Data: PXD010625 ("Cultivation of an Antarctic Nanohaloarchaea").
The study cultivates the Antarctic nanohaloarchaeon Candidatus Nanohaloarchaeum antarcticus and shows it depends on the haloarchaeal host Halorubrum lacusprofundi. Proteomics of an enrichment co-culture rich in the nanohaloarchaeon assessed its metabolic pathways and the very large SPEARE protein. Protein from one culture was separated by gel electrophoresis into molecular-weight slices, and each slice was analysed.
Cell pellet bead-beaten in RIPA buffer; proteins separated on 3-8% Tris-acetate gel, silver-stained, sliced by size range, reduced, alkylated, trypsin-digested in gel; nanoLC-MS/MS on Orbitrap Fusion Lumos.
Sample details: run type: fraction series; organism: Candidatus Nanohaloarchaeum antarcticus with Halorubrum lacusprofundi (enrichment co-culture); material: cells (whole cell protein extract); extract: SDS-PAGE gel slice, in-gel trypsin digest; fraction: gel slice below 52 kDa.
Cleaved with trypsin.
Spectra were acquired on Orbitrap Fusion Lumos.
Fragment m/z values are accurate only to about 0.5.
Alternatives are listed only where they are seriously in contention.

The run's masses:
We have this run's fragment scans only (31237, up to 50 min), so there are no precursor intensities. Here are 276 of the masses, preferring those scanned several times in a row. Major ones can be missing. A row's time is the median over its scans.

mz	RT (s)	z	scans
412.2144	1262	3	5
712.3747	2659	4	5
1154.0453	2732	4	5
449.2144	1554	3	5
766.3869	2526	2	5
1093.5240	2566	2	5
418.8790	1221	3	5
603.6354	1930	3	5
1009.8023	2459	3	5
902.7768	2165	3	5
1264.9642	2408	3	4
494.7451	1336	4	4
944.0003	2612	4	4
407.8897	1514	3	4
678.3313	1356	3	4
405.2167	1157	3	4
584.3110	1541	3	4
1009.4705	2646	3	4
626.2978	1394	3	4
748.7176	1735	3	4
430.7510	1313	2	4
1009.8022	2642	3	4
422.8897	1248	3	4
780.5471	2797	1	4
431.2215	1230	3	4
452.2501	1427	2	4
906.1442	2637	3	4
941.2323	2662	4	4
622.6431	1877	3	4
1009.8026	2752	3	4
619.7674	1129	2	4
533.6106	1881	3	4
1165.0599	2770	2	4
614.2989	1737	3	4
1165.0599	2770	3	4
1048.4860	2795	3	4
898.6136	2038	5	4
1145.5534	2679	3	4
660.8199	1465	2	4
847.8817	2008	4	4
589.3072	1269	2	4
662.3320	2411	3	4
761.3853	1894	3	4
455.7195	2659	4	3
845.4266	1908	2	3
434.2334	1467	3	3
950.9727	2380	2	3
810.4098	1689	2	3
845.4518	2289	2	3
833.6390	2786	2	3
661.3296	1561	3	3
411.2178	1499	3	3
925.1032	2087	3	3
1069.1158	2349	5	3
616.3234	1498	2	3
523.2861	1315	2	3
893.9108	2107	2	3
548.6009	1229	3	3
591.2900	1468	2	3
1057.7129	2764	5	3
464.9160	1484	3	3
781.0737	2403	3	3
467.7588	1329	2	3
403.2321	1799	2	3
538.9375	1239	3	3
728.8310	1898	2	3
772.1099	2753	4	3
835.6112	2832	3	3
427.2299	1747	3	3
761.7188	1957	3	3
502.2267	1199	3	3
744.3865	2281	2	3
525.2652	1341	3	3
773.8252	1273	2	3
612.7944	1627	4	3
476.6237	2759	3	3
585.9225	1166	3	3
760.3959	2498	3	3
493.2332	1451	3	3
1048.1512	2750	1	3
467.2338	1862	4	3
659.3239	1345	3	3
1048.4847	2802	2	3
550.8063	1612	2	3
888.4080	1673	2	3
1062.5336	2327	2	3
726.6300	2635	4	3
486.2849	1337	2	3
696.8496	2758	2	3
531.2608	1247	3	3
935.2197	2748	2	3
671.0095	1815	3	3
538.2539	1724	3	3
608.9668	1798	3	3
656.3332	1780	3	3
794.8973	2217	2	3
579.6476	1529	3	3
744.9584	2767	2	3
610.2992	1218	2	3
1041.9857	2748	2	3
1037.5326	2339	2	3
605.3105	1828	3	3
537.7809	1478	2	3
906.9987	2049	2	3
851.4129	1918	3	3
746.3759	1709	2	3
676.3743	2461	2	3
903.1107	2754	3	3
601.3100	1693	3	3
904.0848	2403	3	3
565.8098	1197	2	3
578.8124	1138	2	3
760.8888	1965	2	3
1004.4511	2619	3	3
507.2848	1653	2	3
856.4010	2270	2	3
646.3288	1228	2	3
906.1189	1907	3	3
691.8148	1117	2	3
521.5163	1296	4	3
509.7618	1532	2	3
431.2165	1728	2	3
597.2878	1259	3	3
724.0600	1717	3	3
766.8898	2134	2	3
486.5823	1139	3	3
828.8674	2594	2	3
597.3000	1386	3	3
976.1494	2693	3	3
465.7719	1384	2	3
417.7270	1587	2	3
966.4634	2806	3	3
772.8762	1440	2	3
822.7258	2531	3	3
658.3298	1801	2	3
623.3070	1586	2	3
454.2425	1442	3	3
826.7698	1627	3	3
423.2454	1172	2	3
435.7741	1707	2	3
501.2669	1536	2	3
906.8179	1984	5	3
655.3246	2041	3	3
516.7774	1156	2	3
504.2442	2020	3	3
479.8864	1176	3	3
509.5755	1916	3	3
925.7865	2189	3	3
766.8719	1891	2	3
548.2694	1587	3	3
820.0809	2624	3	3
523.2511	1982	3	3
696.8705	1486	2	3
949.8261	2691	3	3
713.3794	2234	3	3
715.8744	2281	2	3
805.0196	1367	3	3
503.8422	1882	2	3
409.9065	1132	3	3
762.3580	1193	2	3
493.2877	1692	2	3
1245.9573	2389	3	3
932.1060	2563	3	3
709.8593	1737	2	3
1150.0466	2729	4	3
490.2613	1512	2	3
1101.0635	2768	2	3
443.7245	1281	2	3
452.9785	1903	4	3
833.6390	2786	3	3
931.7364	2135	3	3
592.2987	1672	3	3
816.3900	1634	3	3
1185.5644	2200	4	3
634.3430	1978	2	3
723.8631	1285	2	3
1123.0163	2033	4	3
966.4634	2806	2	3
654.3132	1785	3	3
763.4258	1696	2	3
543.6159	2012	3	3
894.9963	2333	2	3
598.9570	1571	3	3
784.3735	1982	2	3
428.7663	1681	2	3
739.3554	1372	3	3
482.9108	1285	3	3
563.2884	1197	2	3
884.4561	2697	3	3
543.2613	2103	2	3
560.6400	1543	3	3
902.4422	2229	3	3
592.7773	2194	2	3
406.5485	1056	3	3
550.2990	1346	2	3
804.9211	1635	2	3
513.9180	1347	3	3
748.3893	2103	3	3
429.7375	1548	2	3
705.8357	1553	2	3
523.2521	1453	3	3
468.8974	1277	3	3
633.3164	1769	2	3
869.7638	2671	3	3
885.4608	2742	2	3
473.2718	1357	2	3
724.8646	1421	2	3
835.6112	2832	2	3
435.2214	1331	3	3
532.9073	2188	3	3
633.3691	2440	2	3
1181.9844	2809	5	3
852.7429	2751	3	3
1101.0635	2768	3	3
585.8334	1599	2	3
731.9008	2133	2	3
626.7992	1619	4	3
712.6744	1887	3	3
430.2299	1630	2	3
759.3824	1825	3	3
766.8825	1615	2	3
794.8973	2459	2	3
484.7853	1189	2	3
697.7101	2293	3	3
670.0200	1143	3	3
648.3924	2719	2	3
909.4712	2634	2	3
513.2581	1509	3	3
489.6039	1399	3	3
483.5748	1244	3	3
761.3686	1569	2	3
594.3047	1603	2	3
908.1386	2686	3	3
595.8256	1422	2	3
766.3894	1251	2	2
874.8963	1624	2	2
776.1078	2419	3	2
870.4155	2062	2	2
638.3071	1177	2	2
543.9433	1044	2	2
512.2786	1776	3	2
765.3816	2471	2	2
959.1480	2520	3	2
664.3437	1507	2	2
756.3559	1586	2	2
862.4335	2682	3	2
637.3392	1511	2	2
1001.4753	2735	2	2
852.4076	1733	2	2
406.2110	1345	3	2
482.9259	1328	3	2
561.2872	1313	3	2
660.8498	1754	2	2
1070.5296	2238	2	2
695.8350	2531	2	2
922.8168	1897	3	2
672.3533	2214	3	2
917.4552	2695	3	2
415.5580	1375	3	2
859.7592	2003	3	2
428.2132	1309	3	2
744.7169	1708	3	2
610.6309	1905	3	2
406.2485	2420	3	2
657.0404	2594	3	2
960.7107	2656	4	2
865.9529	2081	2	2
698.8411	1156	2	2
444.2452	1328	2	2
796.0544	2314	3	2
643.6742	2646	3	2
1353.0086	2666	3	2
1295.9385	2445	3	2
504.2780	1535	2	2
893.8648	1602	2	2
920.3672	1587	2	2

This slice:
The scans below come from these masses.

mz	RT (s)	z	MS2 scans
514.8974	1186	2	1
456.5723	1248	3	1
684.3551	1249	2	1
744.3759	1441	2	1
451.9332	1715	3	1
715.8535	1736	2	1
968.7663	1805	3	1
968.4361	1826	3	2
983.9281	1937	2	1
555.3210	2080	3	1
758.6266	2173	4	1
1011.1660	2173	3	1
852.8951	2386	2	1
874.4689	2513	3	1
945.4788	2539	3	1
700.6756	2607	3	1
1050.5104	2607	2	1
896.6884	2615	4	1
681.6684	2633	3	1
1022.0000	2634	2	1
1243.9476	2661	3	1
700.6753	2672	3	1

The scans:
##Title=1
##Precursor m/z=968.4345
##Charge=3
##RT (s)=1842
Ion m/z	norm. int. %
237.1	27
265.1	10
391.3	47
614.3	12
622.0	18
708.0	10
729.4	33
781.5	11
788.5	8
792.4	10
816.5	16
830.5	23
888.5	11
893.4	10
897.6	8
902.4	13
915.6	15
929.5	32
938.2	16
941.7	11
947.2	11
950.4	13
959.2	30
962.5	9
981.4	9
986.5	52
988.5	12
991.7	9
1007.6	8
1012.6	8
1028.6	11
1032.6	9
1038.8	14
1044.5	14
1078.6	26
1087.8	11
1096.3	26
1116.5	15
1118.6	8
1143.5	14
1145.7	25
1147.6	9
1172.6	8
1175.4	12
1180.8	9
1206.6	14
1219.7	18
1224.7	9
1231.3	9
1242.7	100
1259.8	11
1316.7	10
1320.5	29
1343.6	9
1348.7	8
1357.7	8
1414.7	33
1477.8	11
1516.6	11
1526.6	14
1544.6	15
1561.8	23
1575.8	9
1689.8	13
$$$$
Best candidate: TYYDAVDNSANGAFGDPTDVTPEKAER
Probability: 0.99
Labelled peaks:
237.1,a2
265.1,b2
614.3,b5
622.0,y11^2+
708.0,y13^2+
729.4,y6
781.5,y14^2+
830.5,y7
893.4,y17-H2O^2+
902.4,y17^2+
929.5,y8
938.2,y18^2+
962.5,precursor-H2O^3+
981.4,y19^2+
1028.6,b20-H2O^2+
1038.8,y20^2+
1044.5,y9
1096.3,y21^2+
1145.7,y22^2+ or y10
1224.7,y11-H2O
1242.7,y11
1320.5,y25^2+
1357.7,y12
1414.7,y13
1561.8,y14
1689.8,y16

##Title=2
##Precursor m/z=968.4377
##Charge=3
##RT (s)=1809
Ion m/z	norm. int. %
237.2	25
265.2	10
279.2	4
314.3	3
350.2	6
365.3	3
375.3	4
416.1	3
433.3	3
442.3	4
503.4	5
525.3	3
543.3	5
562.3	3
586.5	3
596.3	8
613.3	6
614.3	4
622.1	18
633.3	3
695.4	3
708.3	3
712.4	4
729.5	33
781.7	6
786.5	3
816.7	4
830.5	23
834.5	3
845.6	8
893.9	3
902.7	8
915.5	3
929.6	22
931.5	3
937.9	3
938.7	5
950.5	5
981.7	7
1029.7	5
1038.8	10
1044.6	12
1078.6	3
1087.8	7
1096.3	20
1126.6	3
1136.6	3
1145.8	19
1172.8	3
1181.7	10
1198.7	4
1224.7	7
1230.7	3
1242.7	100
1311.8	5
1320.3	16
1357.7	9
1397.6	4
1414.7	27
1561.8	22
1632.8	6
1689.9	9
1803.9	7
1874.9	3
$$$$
Same precursor as scan 1. The peaks in common include scan 1's y14, y16, y17^2+, y18^2+, y19^2+, y20^2+, y21^2+ and y25^2+.
Best candidate: TYYDAVDNSANGAFGDPTDVTPEKAER
Probability: 0.99
Labelled peaks:
237.2,a2
265.2,b2
365.3,y6^2+
375.3,y3
503.4,y4
525.3,b4-H2O
543.3,b4
596.3,b5-H2O
622.1,y11^2+
695.4,b6-H2O
712.4,y6-NH3
729.5,y6
830.5,y7
845.6,y16^2+
902.7,y17^2+
929.6,y8
937.9,y18^2+
981.7,y19^2+
1038.8,y20^2+
1044.6,y9
1096.3,y21^2+
1145.8,y22^2+ or y10
1224.7,y11-H2O
1242.7,y11
1320.3,y25^2+
1357.7,y12
1414.7,y13
1561.8,y14
1632.8,y15
1689.9,y16
1803.9,y17
1874.9,y18

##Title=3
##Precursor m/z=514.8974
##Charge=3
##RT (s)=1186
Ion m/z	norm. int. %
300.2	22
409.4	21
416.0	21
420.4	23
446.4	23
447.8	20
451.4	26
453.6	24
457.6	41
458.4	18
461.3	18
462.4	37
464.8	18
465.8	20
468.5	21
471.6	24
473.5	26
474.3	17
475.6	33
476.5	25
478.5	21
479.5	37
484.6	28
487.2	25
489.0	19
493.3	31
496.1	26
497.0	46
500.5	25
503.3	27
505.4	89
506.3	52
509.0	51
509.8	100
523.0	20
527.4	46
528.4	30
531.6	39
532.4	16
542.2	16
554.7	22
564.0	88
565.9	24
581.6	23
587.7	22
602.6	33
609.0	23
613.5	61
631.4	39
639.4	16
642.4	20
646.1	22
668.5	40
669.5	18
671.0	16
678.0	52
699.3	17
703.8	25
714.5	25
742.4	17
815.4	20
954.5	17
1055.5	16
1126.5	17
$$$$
Best candidate: STEVATDC(cam)AEKGM(ox)K
Probability: 0.90
Labelled peaks:
300.2,b3-H2O
409.4,y11^3+
420.4,y7^2+
461.3,y4-H2O
468.5,b9^2+
479.5,y4
509.0,precursor-H2O^3+
564.0,y10^2+
613.5,y11^2+
678.0,y12^2+
954.5,y8
1055.5,y9
1126.5,y10

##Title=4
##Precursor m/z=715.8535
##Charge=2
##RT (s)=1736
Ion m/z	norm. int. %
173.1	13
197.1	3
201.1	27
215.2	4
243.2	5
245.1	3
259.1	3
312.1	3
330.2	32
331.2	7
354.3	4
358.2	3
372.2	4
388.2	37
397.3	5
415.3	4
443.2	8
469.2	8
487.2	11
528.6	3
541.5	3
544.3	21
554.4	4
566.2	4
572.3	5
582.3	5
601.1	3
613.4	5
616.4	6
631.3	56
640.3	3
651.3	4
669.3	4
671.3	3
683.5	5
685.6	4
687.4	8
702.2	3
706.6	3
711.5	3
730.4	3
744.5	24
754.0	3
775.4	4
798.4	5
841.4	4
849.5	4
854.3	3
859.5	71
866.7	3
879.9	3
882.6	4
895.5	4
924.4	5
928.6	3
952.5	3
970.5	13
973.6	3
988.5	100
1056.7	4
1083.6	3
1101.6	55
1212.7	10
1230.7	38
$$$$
Best candidate: AEELEDISGVGPSK
Probability: 0.99
Labelled peaks:
173.1,a2
201.1,b2
312.1,b3-H2O
330.2,b3
331.2,y3
388.2,y4
415.3,a4
443.2,b4
469.2,y5-H2O
487.2,y5
544.3,y6
554.4,b5-H2O
572.3,b5
613.4,y7-H2O
631.3,y7
669.3,b6-H2O
687.4,b6
744.5,y8
841.4,y9-H2O
859.5,y9
970.5,y10-H2O
988.5,y10
1083.6,y11-H2O
1101.6,y11
1212.7,y12-H2O
1230.7,y12

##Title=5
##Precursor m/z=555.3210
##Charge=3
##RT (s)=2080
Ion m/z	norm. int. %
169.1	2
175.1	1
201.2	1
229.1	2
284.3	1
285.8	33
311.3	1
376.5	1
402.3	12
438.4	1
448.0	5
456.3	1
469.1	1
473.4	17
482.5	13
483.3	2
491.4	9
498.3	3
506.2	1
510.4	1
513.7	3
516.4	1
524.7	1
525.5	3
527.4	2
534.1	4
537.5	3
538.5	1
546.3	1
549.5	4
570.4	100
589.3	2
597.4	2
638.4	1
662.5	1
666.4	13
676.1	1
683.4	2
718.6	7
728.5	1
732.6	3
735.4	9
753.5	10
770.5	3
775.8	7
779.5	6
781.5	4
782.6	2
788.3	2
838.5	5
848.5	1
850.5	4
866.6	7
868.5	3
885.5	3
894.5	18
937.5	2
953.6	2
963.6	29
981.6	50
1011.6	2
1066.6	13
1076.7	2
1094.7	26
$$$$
Best candidate: IDIRPAIDSLPAGIGR
Probability: 0.99
Labelled peaks:
229.1,b2
285.8,y6^2+
402.3,y4
448.0,b8^2+
473.4,y5
482.5,b9-H2O^2+
491.4,b9^2+
498.3,b4
570.4,y6
666.4,b6
683.4,y7
718.6,y14^2+
753.5,y8-NH3
770.5,y8
779.5,b7
868.5,y9-NH3
885.5,y9
894.5,b8
963.6,b9-H2O
981.6,b9
1066.6,a10
1094.7,b10

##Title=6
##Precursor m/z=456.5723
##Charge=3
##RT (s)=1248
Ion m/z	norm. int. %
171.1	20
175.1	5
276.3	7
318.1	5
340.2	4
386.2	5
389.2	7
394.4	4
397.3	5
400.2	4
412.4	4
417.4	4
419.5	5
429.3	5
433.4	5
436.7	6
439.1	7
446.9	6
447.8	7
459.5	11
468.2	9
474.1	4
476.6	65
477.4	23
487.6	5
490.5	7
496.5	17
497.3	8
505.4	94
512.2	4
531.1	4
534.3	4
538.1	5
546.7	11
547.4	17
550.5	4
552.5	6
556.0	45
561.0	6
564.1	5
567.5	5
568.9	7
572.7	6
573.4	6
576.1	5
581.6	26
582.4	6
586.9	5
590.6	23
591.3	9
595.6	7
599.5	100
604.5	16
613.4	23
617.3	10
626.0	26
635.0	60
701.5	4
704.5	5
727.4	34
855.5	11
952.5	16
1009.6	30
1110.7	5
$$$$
Best candidate: VASTGPQNHSLTR
Probability: 0.99
Labelled peaks:
171.1,b2
175.1,y1
276.3,y2
446.9,b9^2+
468.2,y8-NH3^2+ or y8-H2O^2+
476.6,y8^2+
490.5,b10^2+
496.5,y9-H2O^2+
505.4,y9^2+
546.7,b11^2+ or y10-H2O^2+
556.0,y10^2+
590.6,y11-H2O^2+
599.5,y11^2+
613.4,y5
626.0,y12-H2O^2+
635.0,y12^2+
727.4,y6
855.5,y7
952.5,y8
1009.6,y9
1110.7,y10

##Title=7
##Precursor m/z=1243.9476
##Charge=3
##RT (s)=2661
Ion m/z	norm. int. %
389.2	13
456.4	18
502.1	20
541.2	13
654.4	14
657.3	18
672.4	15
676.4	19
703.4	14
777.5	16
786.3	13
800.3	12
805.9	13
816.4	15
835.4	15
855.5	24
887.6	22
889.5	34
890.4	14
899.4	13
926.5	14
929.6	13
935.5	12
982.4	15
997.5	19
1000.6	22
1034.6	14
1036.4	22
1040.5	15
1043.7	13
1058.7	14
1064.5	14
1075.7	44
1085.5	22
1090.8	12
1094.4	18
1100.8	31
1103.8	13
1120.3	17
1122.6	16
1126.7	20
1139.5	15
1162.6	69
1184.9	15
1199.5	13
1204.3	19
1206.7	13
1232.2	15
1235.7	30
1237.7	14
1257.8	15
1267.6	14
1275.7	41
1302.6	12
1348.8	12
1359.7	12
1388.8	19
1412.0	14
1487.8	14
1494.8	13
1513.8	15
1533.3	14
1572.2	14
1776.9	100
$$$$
Best candidate: SDALDGLYFTGSTTTPGIGVPMC(cam)LISGQLTAEELSK
Probability: 0.90
Labelled peaks:
389.2,y7^2+
541.2,b6-H2O
654.4,b7-H2O
672.4,b7
676.4,y6
777.5,y7
835.4,b8
899.4,b18^2+
982.4,b9
1000.6,y9-H2O
1075.7,y10
1100.8,y21^2+
1162.6,y11
1257.8,y12-H2O
1275.7,y12
1388.8,y13
1776.9,y16

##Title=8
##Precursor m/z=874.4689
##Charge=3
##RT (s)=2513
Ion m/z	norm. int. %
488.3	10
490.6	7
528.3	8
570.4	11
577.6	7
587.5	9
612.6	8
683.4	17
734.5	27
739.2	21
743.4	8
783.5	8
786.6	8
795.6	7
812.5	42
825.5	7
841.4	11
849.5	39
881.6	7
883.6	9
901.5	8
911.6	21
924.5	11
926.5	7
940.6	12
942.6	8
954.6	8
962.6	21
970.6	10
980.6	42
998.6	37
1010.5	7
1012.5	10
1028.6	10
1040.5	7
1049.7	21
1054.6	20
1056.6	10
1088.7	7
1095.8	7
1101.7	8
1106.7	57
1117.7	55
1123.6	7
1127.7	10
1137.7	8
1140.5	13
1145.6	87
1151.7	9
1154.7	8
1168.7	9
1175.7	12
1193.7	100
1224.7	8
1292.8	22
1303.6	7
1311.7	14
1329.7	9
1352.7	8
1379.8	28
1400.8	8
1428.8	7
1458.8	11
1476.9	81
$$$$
Best candidate: NREGLLEVSFPSVSGSIDFVTLVR
Probability: 0.99
Labelled peaks:
488.3,y4
570.4,b5 or y5-NH3
587.5,y5
683.4,b6
734.5,y6
739.2,y14^2+
795.6,b7-NH3
812.5,b7 or y15^2+
849.5,y7
883.6,a8
911.6,b8
962.6,y8
980.6,b9-H2O
998.6,b9
1049.7,y9
1088.7,y10-H2O
1106.7,y10
1117.7,a10 or b21^2+
1127.7,b10-H2O
1145.6,b10
1175.7,y11-H2O
1193.7,y11
1292.8,y12
1311.7,b12-H2O
1329.7,b12
1379.8,y13
1428.8,b13
1476.9,y14

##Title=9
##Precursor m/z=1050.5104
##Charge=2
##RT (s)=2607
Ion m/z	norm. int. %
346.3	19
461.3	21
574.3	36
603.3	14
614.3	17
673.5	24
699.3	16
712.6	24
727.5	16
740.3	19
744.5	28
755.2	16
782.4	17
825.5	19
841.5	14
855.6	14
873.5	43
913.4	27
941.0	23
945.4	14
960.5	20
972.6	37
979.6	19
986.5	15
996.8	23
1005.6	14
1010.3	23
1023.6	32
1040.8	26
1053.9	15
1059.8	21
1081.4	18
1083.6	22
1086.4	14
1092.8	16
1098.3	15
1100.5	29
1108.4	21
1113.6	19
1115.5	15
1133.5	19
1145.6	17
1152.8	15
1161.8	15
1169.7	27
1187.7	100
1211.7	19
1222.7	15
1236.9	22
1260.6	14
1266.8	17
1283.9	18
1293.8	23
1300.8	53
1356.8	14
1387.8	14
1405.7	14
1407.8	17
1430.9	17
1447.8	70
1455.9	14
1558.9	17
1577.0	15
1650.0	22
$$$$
Best candidate: TSD(cam)YEFLSQVEAVIDAGAK
Probability: 0.40
Close rivals: (cam)-TSDYEFLSQVEAVIDAGAK, 0.15; TSDYE(cam)FLSQVEAVIDAGAK, 0.10; none of these, 0.35
Labelled peaks for the leading candidate:
346.3,y4
461.3,y5
574.3,y6
673.5,y7
744.5,y8
782.4,b6-H2O
873.5,y9
913.4,b7
972.6,y10
1083.6,y11-NH3
1100.5,y11
1187.7,y12
1300.8,y13
1356.8,b11
1447.8,y14
1558.9,y15-H2O

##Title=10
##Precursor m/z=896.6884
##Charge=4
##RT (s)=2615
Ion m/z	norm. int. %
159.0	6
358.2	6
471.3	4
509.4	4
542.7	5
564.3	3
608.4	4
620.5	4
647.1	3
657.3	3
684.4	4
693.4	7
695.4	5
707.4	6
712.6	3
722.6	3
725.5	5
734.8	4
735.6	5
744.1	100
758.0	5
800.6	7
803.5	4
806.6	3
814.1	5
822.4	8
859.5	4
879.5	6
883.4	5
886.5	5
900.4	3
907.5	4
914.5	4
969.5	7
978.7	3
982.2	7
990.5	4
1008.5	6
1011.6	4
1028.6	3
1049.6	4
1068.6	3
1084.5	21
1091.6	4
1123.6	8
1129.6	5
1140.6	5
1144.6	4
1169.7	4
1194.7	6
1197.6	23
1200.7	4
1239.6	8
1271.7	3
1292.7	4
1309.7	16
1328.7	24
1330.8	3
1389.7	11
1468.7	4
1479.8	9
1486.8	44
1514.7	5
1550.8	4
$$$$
Best candidate: LAHELEEFDLMWLEDLIPPENMDAQKEVTK
Probability: 0.99
Labelled peaks:
159.0,imm(W)
564.3,b5
693.4,b6
695.4,y12^2+
744.1,y13^2+
758.0,b12^2+
800.6,y14^2+
803.5,y7
822.4,b7
900.4,y8-H2O
914.5,y16^2+
969.5,b8
1084.5,b9
1169.7,a10
1197.6,b10
1292.7,y11
1328.7,b11
1389.7,y12
1468.7,y13-H2O
1486.8,y13
1514.7,b12

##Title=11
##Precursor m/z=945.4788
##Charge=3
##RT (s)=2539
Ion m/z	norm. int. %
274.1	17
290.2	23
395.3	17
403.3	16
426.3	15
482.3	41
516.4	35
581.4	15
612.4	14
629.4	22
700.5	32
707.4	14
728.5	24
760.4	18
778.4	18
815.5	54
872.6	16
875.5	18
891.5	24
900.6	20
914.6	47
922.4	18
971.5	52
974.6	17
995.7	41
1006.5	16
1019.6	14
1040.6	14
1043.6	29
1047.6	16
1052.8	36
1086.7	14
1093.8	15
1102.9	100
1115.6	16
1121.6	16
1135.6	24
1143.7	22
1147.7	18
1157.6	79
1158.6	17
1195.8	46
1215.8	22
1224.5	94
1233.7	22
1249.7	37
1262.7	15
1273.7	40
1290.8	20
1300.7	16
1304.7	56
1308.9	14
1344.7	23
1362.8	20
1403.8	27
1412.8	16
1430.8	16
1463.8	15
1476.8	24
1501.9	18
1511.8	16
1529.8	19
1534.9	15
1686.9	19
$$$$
Best candidate: ESGLGWTIFRPSVVFGEGGEFVSFTK as its M+1 isotope
Probability: 0.99
Labelled peaks:
274.1,b3
395.3,y3
426.3,b5-H2O
482.3,y4
581.4,y5
612.4,b6-H2O
728.5,y6
914.6,y8
922.4,y17^2+
971.5,y9
995.7,y18^2+
1093.8,y20-H2O^2+
1102.9,y20^2+
1147.7,b10
1157.6,y11
1158.6,y11 M+1
1195.8,y21^2+
1224.5,y22^2+
1304.7,y12
1403.8,y13
1412.8,b13-H2O
1430.8,b13
1511.8,b14-H2O
1529.8,b14
1686.9,y16

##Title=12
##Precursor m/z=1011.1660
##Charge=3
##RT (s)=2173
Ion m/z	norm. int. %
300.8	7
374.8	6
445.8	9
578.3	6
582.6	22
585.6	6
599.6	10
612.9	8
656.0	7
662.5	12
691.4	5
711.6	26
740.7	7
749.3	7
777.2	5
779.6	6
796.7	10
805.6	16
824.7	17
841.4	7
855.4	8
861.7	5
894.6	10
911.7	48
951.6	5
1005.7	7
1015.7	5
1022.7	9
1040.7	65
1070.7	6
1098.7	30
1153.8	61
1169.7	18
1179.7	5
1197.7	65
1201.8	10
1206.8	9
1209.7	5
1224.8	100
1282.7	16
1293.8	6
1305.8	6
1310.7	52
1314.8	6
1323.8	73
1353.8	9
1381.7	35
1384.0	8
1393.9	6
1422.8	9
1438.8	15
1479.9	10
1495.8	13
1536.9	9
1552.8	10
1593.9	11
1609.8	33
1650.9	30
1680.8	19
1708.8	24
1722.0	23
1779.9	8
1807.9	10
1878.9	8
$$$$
Best candidate: TYDENRDGFVIAGGGGVVALESLEHAQAR
Probability: 0.99
Labelled peaks:
582.6,y5
599.6,b10^2+
656.0,b11^2+
662.5,y12^2+
691.4,b12^2+
711.6,y6
740.7,y14^2+
777.2,b15^2+
779.6,b6
796.7,b16-H2O^2+
805.6,b16^2+
824.7,y7
855.4,b17^2+
861.7,y18^2+
894.6,b7 or y8-NH3
911.7,y8
951.6,b8
1022.7,y9-H2O
1040.7,y9
1070.7,a9
1098.7,b9
1153.8,y10
1169.7,a10
1179.7,b10-H2O
1197.7,b10
1206.8,y11-H2O
1224.8,y11
1282.7,a11
1293.8,b11-NH3
1305.8,y12-H2O
1310.7,b11
1323.8,y12
1353.8,a12
1381.7,b12
1393.9,b27^2+
1422.8,y13
1438.8,b13
1479.9,y14
1495.8,b14
1536.9,y15
1552.8,b15
1593.9,y16
1609.8,b16
1650.9,y17
1708.8,b17
1722.0,y18
1807.9,b18
1878.9,b19

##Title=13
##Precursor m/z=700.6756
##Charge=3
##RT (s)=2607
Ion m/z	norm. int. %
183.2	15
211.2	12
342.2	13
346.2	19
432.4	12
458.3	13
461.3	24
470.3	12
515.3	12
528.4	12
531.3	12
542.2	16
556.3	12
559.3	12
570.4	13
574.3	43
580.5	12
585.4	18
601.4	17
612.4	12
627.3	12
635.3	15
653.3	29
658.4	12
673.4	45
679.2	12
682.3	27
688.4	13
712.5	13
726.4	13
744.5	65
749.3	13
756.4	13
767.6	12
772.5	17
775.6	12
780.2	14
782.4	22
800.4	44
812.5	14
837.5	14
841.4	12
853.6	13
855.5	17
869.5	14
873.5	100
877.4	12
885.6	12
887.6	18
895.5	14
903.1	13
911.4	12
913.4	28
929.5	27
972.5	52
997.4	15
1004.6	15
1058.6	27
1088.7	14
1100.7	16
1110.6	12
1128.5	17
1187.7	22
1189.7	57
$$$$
Best candidate: TSD(cam)YEFLSQVEAVIDAGAK
Probability: 0.35
Close rivals: TSDYE(cam)FLSQVEAVIDAGAK, 0.30; none of these, 0.35
Labelled peaks for the leading candidate:
346.2,y4
461.3,y5
574.3,y6
635.3,b5-H2O
653.3,b5
673.4,y7
726.4,y8-H2O
744.5,y8
800.4,b6
855.5,y9-H2O
873.5,y9
913.4,b7
972.5,y10
1100.7,y11
1128.5,b9
1187.7,y12

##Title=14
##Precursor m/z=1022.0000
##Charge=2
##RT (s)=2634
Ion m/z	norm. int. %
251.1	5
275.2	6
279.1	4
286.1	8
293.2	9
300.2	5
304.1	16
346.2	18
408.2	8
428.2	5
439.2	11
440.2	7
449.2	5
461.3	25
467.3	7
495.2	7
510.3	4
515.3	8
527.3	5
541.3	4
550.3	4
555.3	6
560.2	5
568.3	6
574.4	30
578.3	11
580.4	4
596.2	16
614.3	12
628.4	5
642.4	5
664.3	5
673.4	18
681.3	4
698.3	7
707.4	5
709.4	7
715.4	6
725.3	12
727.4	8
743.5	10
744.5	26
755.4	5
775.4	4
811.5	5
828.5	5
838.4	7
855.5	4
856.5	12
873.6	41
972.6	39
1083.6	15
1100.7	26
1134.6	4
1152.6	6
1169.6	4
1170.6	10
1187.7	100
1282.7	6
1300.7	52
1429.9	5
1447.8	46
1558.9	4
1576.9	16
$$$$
Best candidate: TSDYEFLSQVEAVIDAGAK
Probability: 0.99
Labelled peaks:
275.2,y3
286.1,b3-H2O
304.1,b3
346.2,y4
428.2,y9-H2O^2+
439.2,a4
449.2,b4-H2O
461.3,y5
467.3,b4
568.3,a5
574.4,y6
578.3,b5-H2O
596.2,b5
673.4,y7
715.4,a6
725.3,b6-H2O
727.4,y8-NH3
743.5,b6
744.5,y8
828.5,a7
838.4,b7-H2O
855.5,y9-H2O
856.5,y9-NH3 or b7
873.6,y9
972.6,y10
1083.6,y11-NH3
1100.7,y11
1152.6,b10-H2O
1169.6,y12-H2O
1170.6,b10 or y12-NH3
1187.7,y12
1300.7,y13
1429.9,y14-H2O
1447.8,y14
1558.9,y15-H2O
1576.9,y15

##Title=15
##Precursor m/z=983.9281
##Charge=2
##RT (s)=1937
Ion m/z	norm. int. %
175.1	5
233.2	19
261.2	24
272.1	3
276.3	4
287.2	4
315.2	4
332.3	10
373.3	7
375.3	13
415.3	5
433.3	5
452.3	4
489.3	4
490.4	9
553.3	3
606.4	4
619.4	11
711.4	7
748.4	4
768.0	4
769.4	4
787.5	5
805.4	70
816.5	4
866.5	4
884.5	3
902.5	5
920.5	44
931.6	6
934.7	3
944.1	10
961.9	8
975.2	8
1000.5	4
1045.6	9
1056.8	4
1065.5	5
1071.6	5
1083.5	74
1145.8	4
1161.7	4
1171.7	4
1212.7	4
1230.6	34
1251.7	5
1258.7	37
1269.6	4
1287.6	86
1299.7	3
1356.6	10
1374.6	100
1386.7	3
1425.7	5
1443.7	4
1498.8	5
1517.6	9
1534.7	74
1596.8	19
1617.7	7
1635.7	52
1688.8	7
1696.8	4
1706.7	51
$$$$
Best candidate: FLATC(cam)SGFYDGEEDVTR
Probability: 0.99
Labelled peaks:
175.1,y1
233.2,a2
261.2,b2
276.3,y2
315.2,b3-NH3
332.3,b3
375.3,y3
415.3,b4-H2O
433.3,b4
490.4,y4
619.4,y5
748.4,y6
768.0,y13^2+
787.5,y7-H2O
805.4,y7
866.5,b8-H2O
884.5,b8
902.5,y8-H2O
920.5,y8
975.2,precursor-H2O^2+
1065.5,y9-H2O
1083.5,y9
1212.7,y10-H2O
1230.6,y10
1269.6,y11-H2O
1287.6,y11
1356.6,y12-H2O
1374.6,y12
1517.6,y13-NH3
1534.7,y13
1617.7,y14-H2O
1635.7,y14
1688.8,y15-H2O
1706.7,y15

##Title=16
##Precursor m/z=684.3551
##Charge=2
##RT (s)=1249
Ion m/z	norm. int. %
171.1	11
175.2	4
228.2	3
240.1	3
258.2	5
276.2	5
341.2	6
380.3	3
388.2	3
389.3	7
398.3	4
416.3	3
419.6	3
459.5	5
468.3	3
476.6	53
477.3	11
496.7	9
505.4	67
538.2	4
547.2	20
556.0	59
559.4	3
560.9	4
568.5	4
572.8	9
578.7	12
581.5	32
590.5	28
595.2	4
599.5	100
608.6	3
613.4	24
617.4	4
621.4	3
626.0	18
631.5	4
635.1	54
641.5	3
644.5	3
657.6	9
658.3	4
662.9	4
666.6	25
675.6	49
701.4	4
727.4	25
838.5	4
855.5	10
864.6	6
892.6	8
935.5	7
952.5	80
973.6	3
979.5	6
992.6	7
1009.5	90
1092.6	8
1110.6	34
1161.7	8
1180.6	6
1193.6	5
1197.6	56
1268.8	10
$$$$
The same neutral mass as scan 6, in a different charge state and at about the same time. The peaks in common include that scan's y8, y8^2+, y9, y9^2+, y10, y10^2+, y11^2+ and y12^2+.
Best candidate: VASTGPQNHSLTR
Probability: 0.99
Labelled peaks:
171.1,b2
175.2,y1
240.1,b3-H2O
276.2,y2
341.2,b4-H2O
388.2,a5
389.3,y3
398.3,b5-H2O
416.3,b5
476.6,y8^2+
505.4,y9^2+
556.0,y10^2+
590.5,y11-H2O^2+
599.5,y11^2+
613.4,y5
626.0,y12-H2O^2+
635.1,y12^2+
641.5,b7
675.6,precursor-H2O^2+
727.4,y6
838.5,y7-NH3
855.5,y7
864.6,a9
892.6,b9
935.5,y8-NH3
952.5,y8
979.5,b10
992.6,y9-NH3
1009.5,y9
1110.6,y10
1180.6,y11-NH3
1193.6,b12
1197.6,y11
1268.8,y12

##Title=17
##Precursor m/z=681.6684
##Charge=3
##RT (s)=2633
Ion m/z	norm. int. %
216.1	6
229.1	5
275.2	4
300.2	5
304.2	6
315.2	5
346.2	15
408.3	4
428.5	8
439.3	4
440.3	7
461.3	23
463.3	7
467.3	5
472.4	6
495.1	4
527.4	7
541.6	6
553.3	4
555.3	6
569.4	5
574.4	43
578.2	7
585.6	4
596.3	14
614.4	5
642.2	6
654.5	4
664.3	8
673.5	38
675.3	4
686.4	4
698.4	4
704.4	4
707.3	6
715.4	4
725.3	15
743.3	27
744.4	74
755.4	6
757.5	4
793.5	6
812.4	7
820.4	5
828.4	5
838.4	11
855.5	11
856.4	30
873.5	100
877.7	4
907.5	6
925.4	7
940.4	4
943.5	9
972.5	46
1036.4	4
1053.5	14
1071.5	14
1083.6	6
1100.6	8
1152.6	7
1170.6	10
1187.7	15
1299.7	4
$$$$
The same neutral mass as scan 14, at another charge and at about the same time. Shared peaks include scan 14's y5, y6, y7, y8, y9, y10, y11 and y12.
Best candidate: TSDYEFLSQVEAVIDAGAK
Probability: 0.99
Labelled peaks:
275.2,y3
304.2,b3
346.2,y4
461.3,y5
467.3,b4
574.4,y6
578.2,b5-H2O
596.3,b5
673.5,y7
725.3,b6-H2O
743.3,b6
744.4,y8
828.4,a7
838.4,b7-H2O
855.5,y9-H2O
856.4,b7
873.5,y9
925.4,b8-H2O
943.5,b8
972.5,y10
1053.5,b9-H2O
1071.5,b9
1083.6,y11-NH3
1100.6,y11
1152.6,b10-H2O
1170.6,b10
1187.7,y12
1299.7,b11

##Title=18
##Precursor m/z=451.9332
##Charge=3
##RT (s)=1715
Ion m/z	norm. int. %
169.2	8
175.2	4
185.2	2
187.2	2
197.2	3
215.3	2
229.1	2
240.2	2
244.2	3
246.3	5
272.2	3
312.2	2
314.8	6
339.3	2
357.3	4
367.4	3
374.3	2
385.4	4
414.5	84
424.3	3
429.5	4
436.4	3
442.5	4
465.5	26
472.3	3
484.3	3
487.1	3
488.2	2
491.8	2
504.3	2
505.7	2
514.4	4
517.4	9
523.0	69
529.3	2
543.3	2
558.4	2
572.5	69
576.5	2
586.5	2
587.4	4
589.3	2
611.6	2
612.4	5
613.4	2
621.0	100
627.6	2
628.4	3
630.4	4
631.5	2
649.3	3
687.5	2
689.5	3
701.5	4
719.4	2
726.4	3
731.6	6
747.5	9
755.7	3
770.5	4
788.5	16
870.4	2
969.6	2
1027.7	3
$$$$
Best candidate: IPVDSVDRVVVR
Probability: 0.98
Labelled peaks:
175.2,y1
414.5,y11^3+
465.5,y8^2+
472.3,y4
523.0,y9^2+
572.5,y10^2+
621.0,y11^2+
628.4,y5

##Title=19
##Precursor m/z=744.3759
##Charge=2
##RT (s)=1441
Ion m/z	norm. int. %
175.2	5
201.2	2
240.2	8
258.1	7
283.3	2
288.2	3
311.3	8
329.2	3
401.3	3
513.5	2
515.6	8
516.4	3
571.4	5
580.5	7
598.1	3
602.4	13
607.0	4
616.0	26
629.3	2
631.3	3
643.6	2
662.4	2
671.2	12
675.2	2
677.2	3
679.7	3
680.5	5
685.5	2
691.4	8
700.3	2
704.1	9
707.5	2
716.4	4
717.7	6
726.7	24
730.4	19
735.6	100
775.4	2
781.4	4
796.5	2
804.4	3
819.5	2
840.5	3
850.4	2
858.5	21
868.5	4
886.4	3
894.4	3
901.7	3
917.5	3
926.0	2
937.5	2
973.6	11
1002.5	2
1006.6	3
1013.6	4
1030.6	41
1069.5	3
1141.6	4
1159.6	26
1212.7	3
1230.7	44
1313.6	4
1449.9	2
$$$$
Best candidate: EQAEGDKQSNIIR
Probability: 0.99
Labelled peaks:
175.2,y1
240.2,b2-H2O
258.1,b2
288.2,y2
311.3,b3-H2O
329.2,b3
401.3,y3
515.6,y9^2+
580.5,y10^2+
602.4,y5
616.0,y11^2+
671.2,y12-H2O^2+
730.4,y6
735.6,precursor-H2O^2+
840.5,y7-H2O
858.5,y7
868.5,b8-H2O
886.4,b8
973.6,y8
1013.6,y9-NH3
1030.6,y9
1069.5,b10-H2O
1141.6,y10-H2O
1159.6,y10
1212.7,y11-H2O
1230.7,y11
1313.6,b12

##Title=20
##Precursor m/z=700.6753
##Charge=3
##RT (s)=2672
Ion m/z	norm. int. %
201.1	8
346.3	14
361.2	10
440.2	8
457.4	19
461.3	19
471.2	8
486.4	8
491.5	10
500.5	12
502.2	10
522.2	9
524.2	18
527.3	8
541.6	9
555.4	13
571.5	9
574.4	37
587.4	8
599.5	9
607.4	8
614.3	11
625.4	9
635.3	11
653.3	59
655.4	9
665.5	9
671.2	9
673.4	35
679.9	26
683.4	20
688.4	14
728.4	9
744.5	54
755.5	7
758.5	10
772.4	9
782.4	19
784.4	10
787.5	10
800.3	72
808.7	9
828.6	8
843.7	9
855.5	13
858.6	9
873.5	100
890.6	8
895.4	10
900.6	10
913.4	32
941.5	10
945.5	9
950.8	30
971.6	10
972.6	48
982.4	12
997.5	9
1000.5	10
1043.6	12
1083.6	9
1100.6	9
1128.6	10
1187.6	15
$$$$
Relative to scan 14, the neutral mass is about 57.02 Da heavier. Recurring here: that scan's y5, y6, y7, y8, y9, y10, y11 and y12. Moved by the same mass: that scan's b3 to 361.2, b4 to 524.2, b5 to 653.3, b6 to 800.3.
Best candidate: (cam)-TSDYEFLSQVEAVIDAGAK
Probability: 0.85
Close rivals: TSD(cam)YEFLSQVEAVIDAGAK, 0.05
Labelled peaks for the leading candidate:
346.3,y4
361.2,b3
461.3,y5
524.2,b4
574.4,y6
614.3,b10^2+
635.3,b5-H2O
653.3,b5
655.4,y7-H2O
673.4,y7
744.5,y8
782.4,b6-H2O
800.3,b6
855.5,y9-H2O
873.5,y9
895.4,b7-H2O
913.4,b7 or b16^2+
971.6,y18^2+
972.6,y10
982.4,b8-H2O
1000.5,b8
1083.6,y11-NH3
1100.6,y11
1128.6,b9
1187.6,y12

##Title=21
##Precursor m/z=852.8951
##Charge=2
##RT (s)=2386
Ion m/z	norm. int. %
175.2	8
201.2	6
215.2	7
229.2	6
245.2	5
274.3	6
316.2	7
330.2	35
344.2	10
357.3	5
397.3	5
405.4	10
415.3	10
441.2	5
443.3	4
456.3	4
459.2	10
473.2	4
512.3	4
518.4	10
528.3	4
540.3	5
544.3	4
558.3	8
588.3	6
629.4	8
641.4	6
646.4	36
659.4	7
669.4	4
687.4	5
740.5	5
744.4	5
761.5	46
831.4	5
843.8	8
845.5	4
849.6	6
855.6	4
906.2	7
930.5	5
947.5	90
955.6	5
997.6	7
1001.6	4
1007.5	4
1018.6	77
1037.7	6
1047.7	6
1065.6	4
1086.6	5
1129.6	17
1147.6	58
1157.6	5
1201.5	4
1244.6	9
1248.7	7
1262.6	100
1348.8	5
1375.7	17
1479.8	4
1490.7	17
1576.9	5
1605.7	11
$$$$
Best candidate: VDDLDEAWDQLMVR
Probability: 0.99
Labelled peaks:
175.2,y1
215.2,b2
274.3,y2
330.2,b3
405.4,y3
415.3,a4
443.3,b4
518.4,y4
540.3,b5-H2O
558.3,b5
629.4,y5-NH3
646.4,y5
659.4,a6
669.4,b6-H2O
687.4,b6
740.5,b7-H2O
744.4,y6-NH3
761.5,y6
930.5,y7-NH3
947.5,y7
1001.6,y8-NH3
1018.6,y8
1129.6,y9-H2O
1147.6,y9
1244.6,y10-H2O
1262.6,y10
1375.7,y11
1490.7,y12
1605.7,y13

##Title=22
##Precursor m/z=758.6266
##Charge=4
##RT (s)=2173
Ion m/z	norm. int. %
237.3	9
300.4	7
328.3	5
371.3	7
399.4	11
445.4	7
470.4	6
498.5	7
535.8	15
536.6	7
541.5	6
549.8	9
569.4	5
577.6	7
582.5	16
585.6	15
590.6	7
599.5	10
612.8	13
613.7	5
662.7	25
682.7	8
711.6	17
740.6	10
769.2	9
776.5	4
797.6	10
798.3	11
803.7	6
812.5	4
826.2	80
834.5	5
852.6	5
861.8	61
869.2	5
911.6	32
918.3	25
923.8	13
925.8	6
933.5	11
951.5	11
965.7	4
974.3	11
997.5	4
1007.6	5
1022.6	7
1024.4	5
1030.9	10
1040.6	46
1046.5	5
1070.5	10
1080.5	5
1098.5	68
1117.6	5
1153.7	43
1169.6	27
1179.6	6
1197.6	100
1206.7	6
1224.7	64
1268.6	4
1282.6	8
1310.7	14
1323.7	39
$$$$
The same neutral mass as scan 12, in a different charge state and at about the same time. Recurring here: scan 12's y8, y9, y10, y11, y12, y12^2+, y14^2+ and y18^2+.
Best candidate: TYDENRDGFVIAGGGGVVALESLEHAQAR
Probability: 0.99
Labelled peaks:
237.3,a2
445.4,y4
549.8,b9^2+
577.6,y10^2+
582.5,y5
599.5,b10^2+
612.8,y19^3+ or y11^2+
662.7,y12^2+
711.6,y6
740.6,y14^2+
769.2,y15^2+
797.6,y16^2+
826.2,y17^2+
852.6,y18-H2O^2+
861.8,y18^2+
911.6,y8
918.3,y19^2+
933.5,b8-H2O
951.5,b8
1022.6,y9-H2O
1040.6,y9
1070.5,a9
1080.5,b9-H2O
1098.5,b9
1153.7,y10
1169.6,a10
1179.6,b10-H2O
1197.6,b10
1206.7,y11-H2O
1224.7,y11
1282.6,a11
1310.7,b11
1323.7,y12

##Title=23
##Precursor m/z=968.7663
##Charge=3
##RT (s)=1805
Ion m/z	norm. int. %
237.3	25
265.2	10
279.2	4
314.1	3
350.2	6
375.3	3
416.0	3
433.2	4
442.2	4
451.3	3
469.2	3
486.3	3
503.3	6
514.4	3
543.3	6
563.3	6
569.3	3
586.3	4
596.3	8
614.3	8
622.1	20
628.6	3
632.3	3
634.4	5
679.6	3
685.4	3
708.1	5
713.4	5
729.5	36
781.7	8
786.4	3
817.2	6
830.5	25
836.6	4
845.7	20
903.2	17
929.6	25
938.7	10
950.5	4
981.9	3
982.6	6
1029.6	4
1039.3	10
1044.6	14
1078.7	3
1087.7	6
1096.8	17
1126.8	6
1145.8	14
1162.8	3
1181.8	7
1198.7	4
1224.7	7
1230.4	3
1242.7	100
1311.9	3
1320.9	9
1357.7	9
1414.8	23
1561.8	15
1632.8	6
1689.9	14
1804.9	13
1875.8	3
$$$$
Against scan 2, this peptide measures about 0.99 Da heavier. Recurring here: scan 2's y13, y14, y15, y16, y16^2+, y19^2+, y20^2+ and y21^2+.
Best candidate: TYYDAVDNSAN(deam)GAFGDPTDVTPEKAER
Probability: 0.98
Labelled peaks:
237.3,a2
265.2,b2
375.3,y3
416.0,y7^2+
486.3,y4-NH3
503.3,y4
543.3,b4
586.3,a5
614.3,b5
622.1,y11^2+
632.3,y5
679.6,y12^2+
685.4,a6
708.1,y13^2+
713.4,b6
729.5,y6
781.7,y14^2+
817.2,y15^2+
830.5,y7
836.6,y16-H2O^2+
845.7,y16^2+
903.2,y17^2+
929.6,y8
938.7,y18^2+
981.9,y19^2+
1039.3,y20^2+
1044.6,y9
1096.8,y21^2+
1145.8,y10
1181.8,y23^2+
1224.7,y11-H2O
1242.7,y11
1320.9,y25^2+
1357.7,y12
1414.8,y13
1561.8,y14
1632.8,y15
1689.9,y16
1804.9,y17
1875.8,y18

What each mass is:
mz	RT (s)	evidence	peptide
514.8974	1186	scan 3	STEVATDC(cam)AEKGM(ox)K
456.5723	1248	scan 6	VASTGPQNHSLTR
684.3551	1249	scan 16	VASTGPQNHSLTR
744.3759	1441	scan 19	EQAEGDKQSNIIR
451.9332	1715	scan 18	IPVDSVDRVVVR
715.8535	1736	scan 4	AEELEDISGVGPSK
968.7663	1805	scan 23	TYYDAVDNSAN(deam)GAFGDPTDVTPEKAER
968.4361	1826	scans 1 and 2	TYYDAVDNSANGAFGDPTDVTPEKAER
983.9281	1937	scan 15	FLATC(cam)SGFYDGEEDVTR
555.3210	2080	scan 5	IDIRPAIDSLPAGIGR
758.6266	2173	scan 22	TYDENRDGFVIAGGGGVVALESLEHAQAR
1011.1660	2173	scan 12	TYDENRDGFVIAGGGGVVALESLEHAQAR
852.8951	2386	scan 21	VDDLDEAWDQLMVR
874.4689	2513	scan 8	NREGLLEVSFPSVSGSIDFVTLVR
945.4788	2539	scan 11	ESGLGWTIFRPSVVFGEGGEFVSFTK as its M+1 isotope
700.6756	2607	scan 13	TSD(cam)YEFLSQVEAVIDAGAK (only a guess)
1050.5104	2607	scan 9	TSD(cam)YEFLSQVEAVIDAGAK (only a guess)
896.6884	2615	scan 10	LAHELEEFDLMWLEDLIPPENMDAQKEVTK
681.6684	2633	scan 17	TSDYEFLSQVEAVIDAGAK
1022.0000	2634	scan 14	TSDYEFLSQVEAVIDAGAK
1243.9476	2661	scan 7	SDALDGLYFTGSTTTPGIGVPMC(cam)LISGQLTAEELSK
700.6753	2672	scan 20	(cam)-TSDYEFLSQVEAVIDAGAK (site uncertain)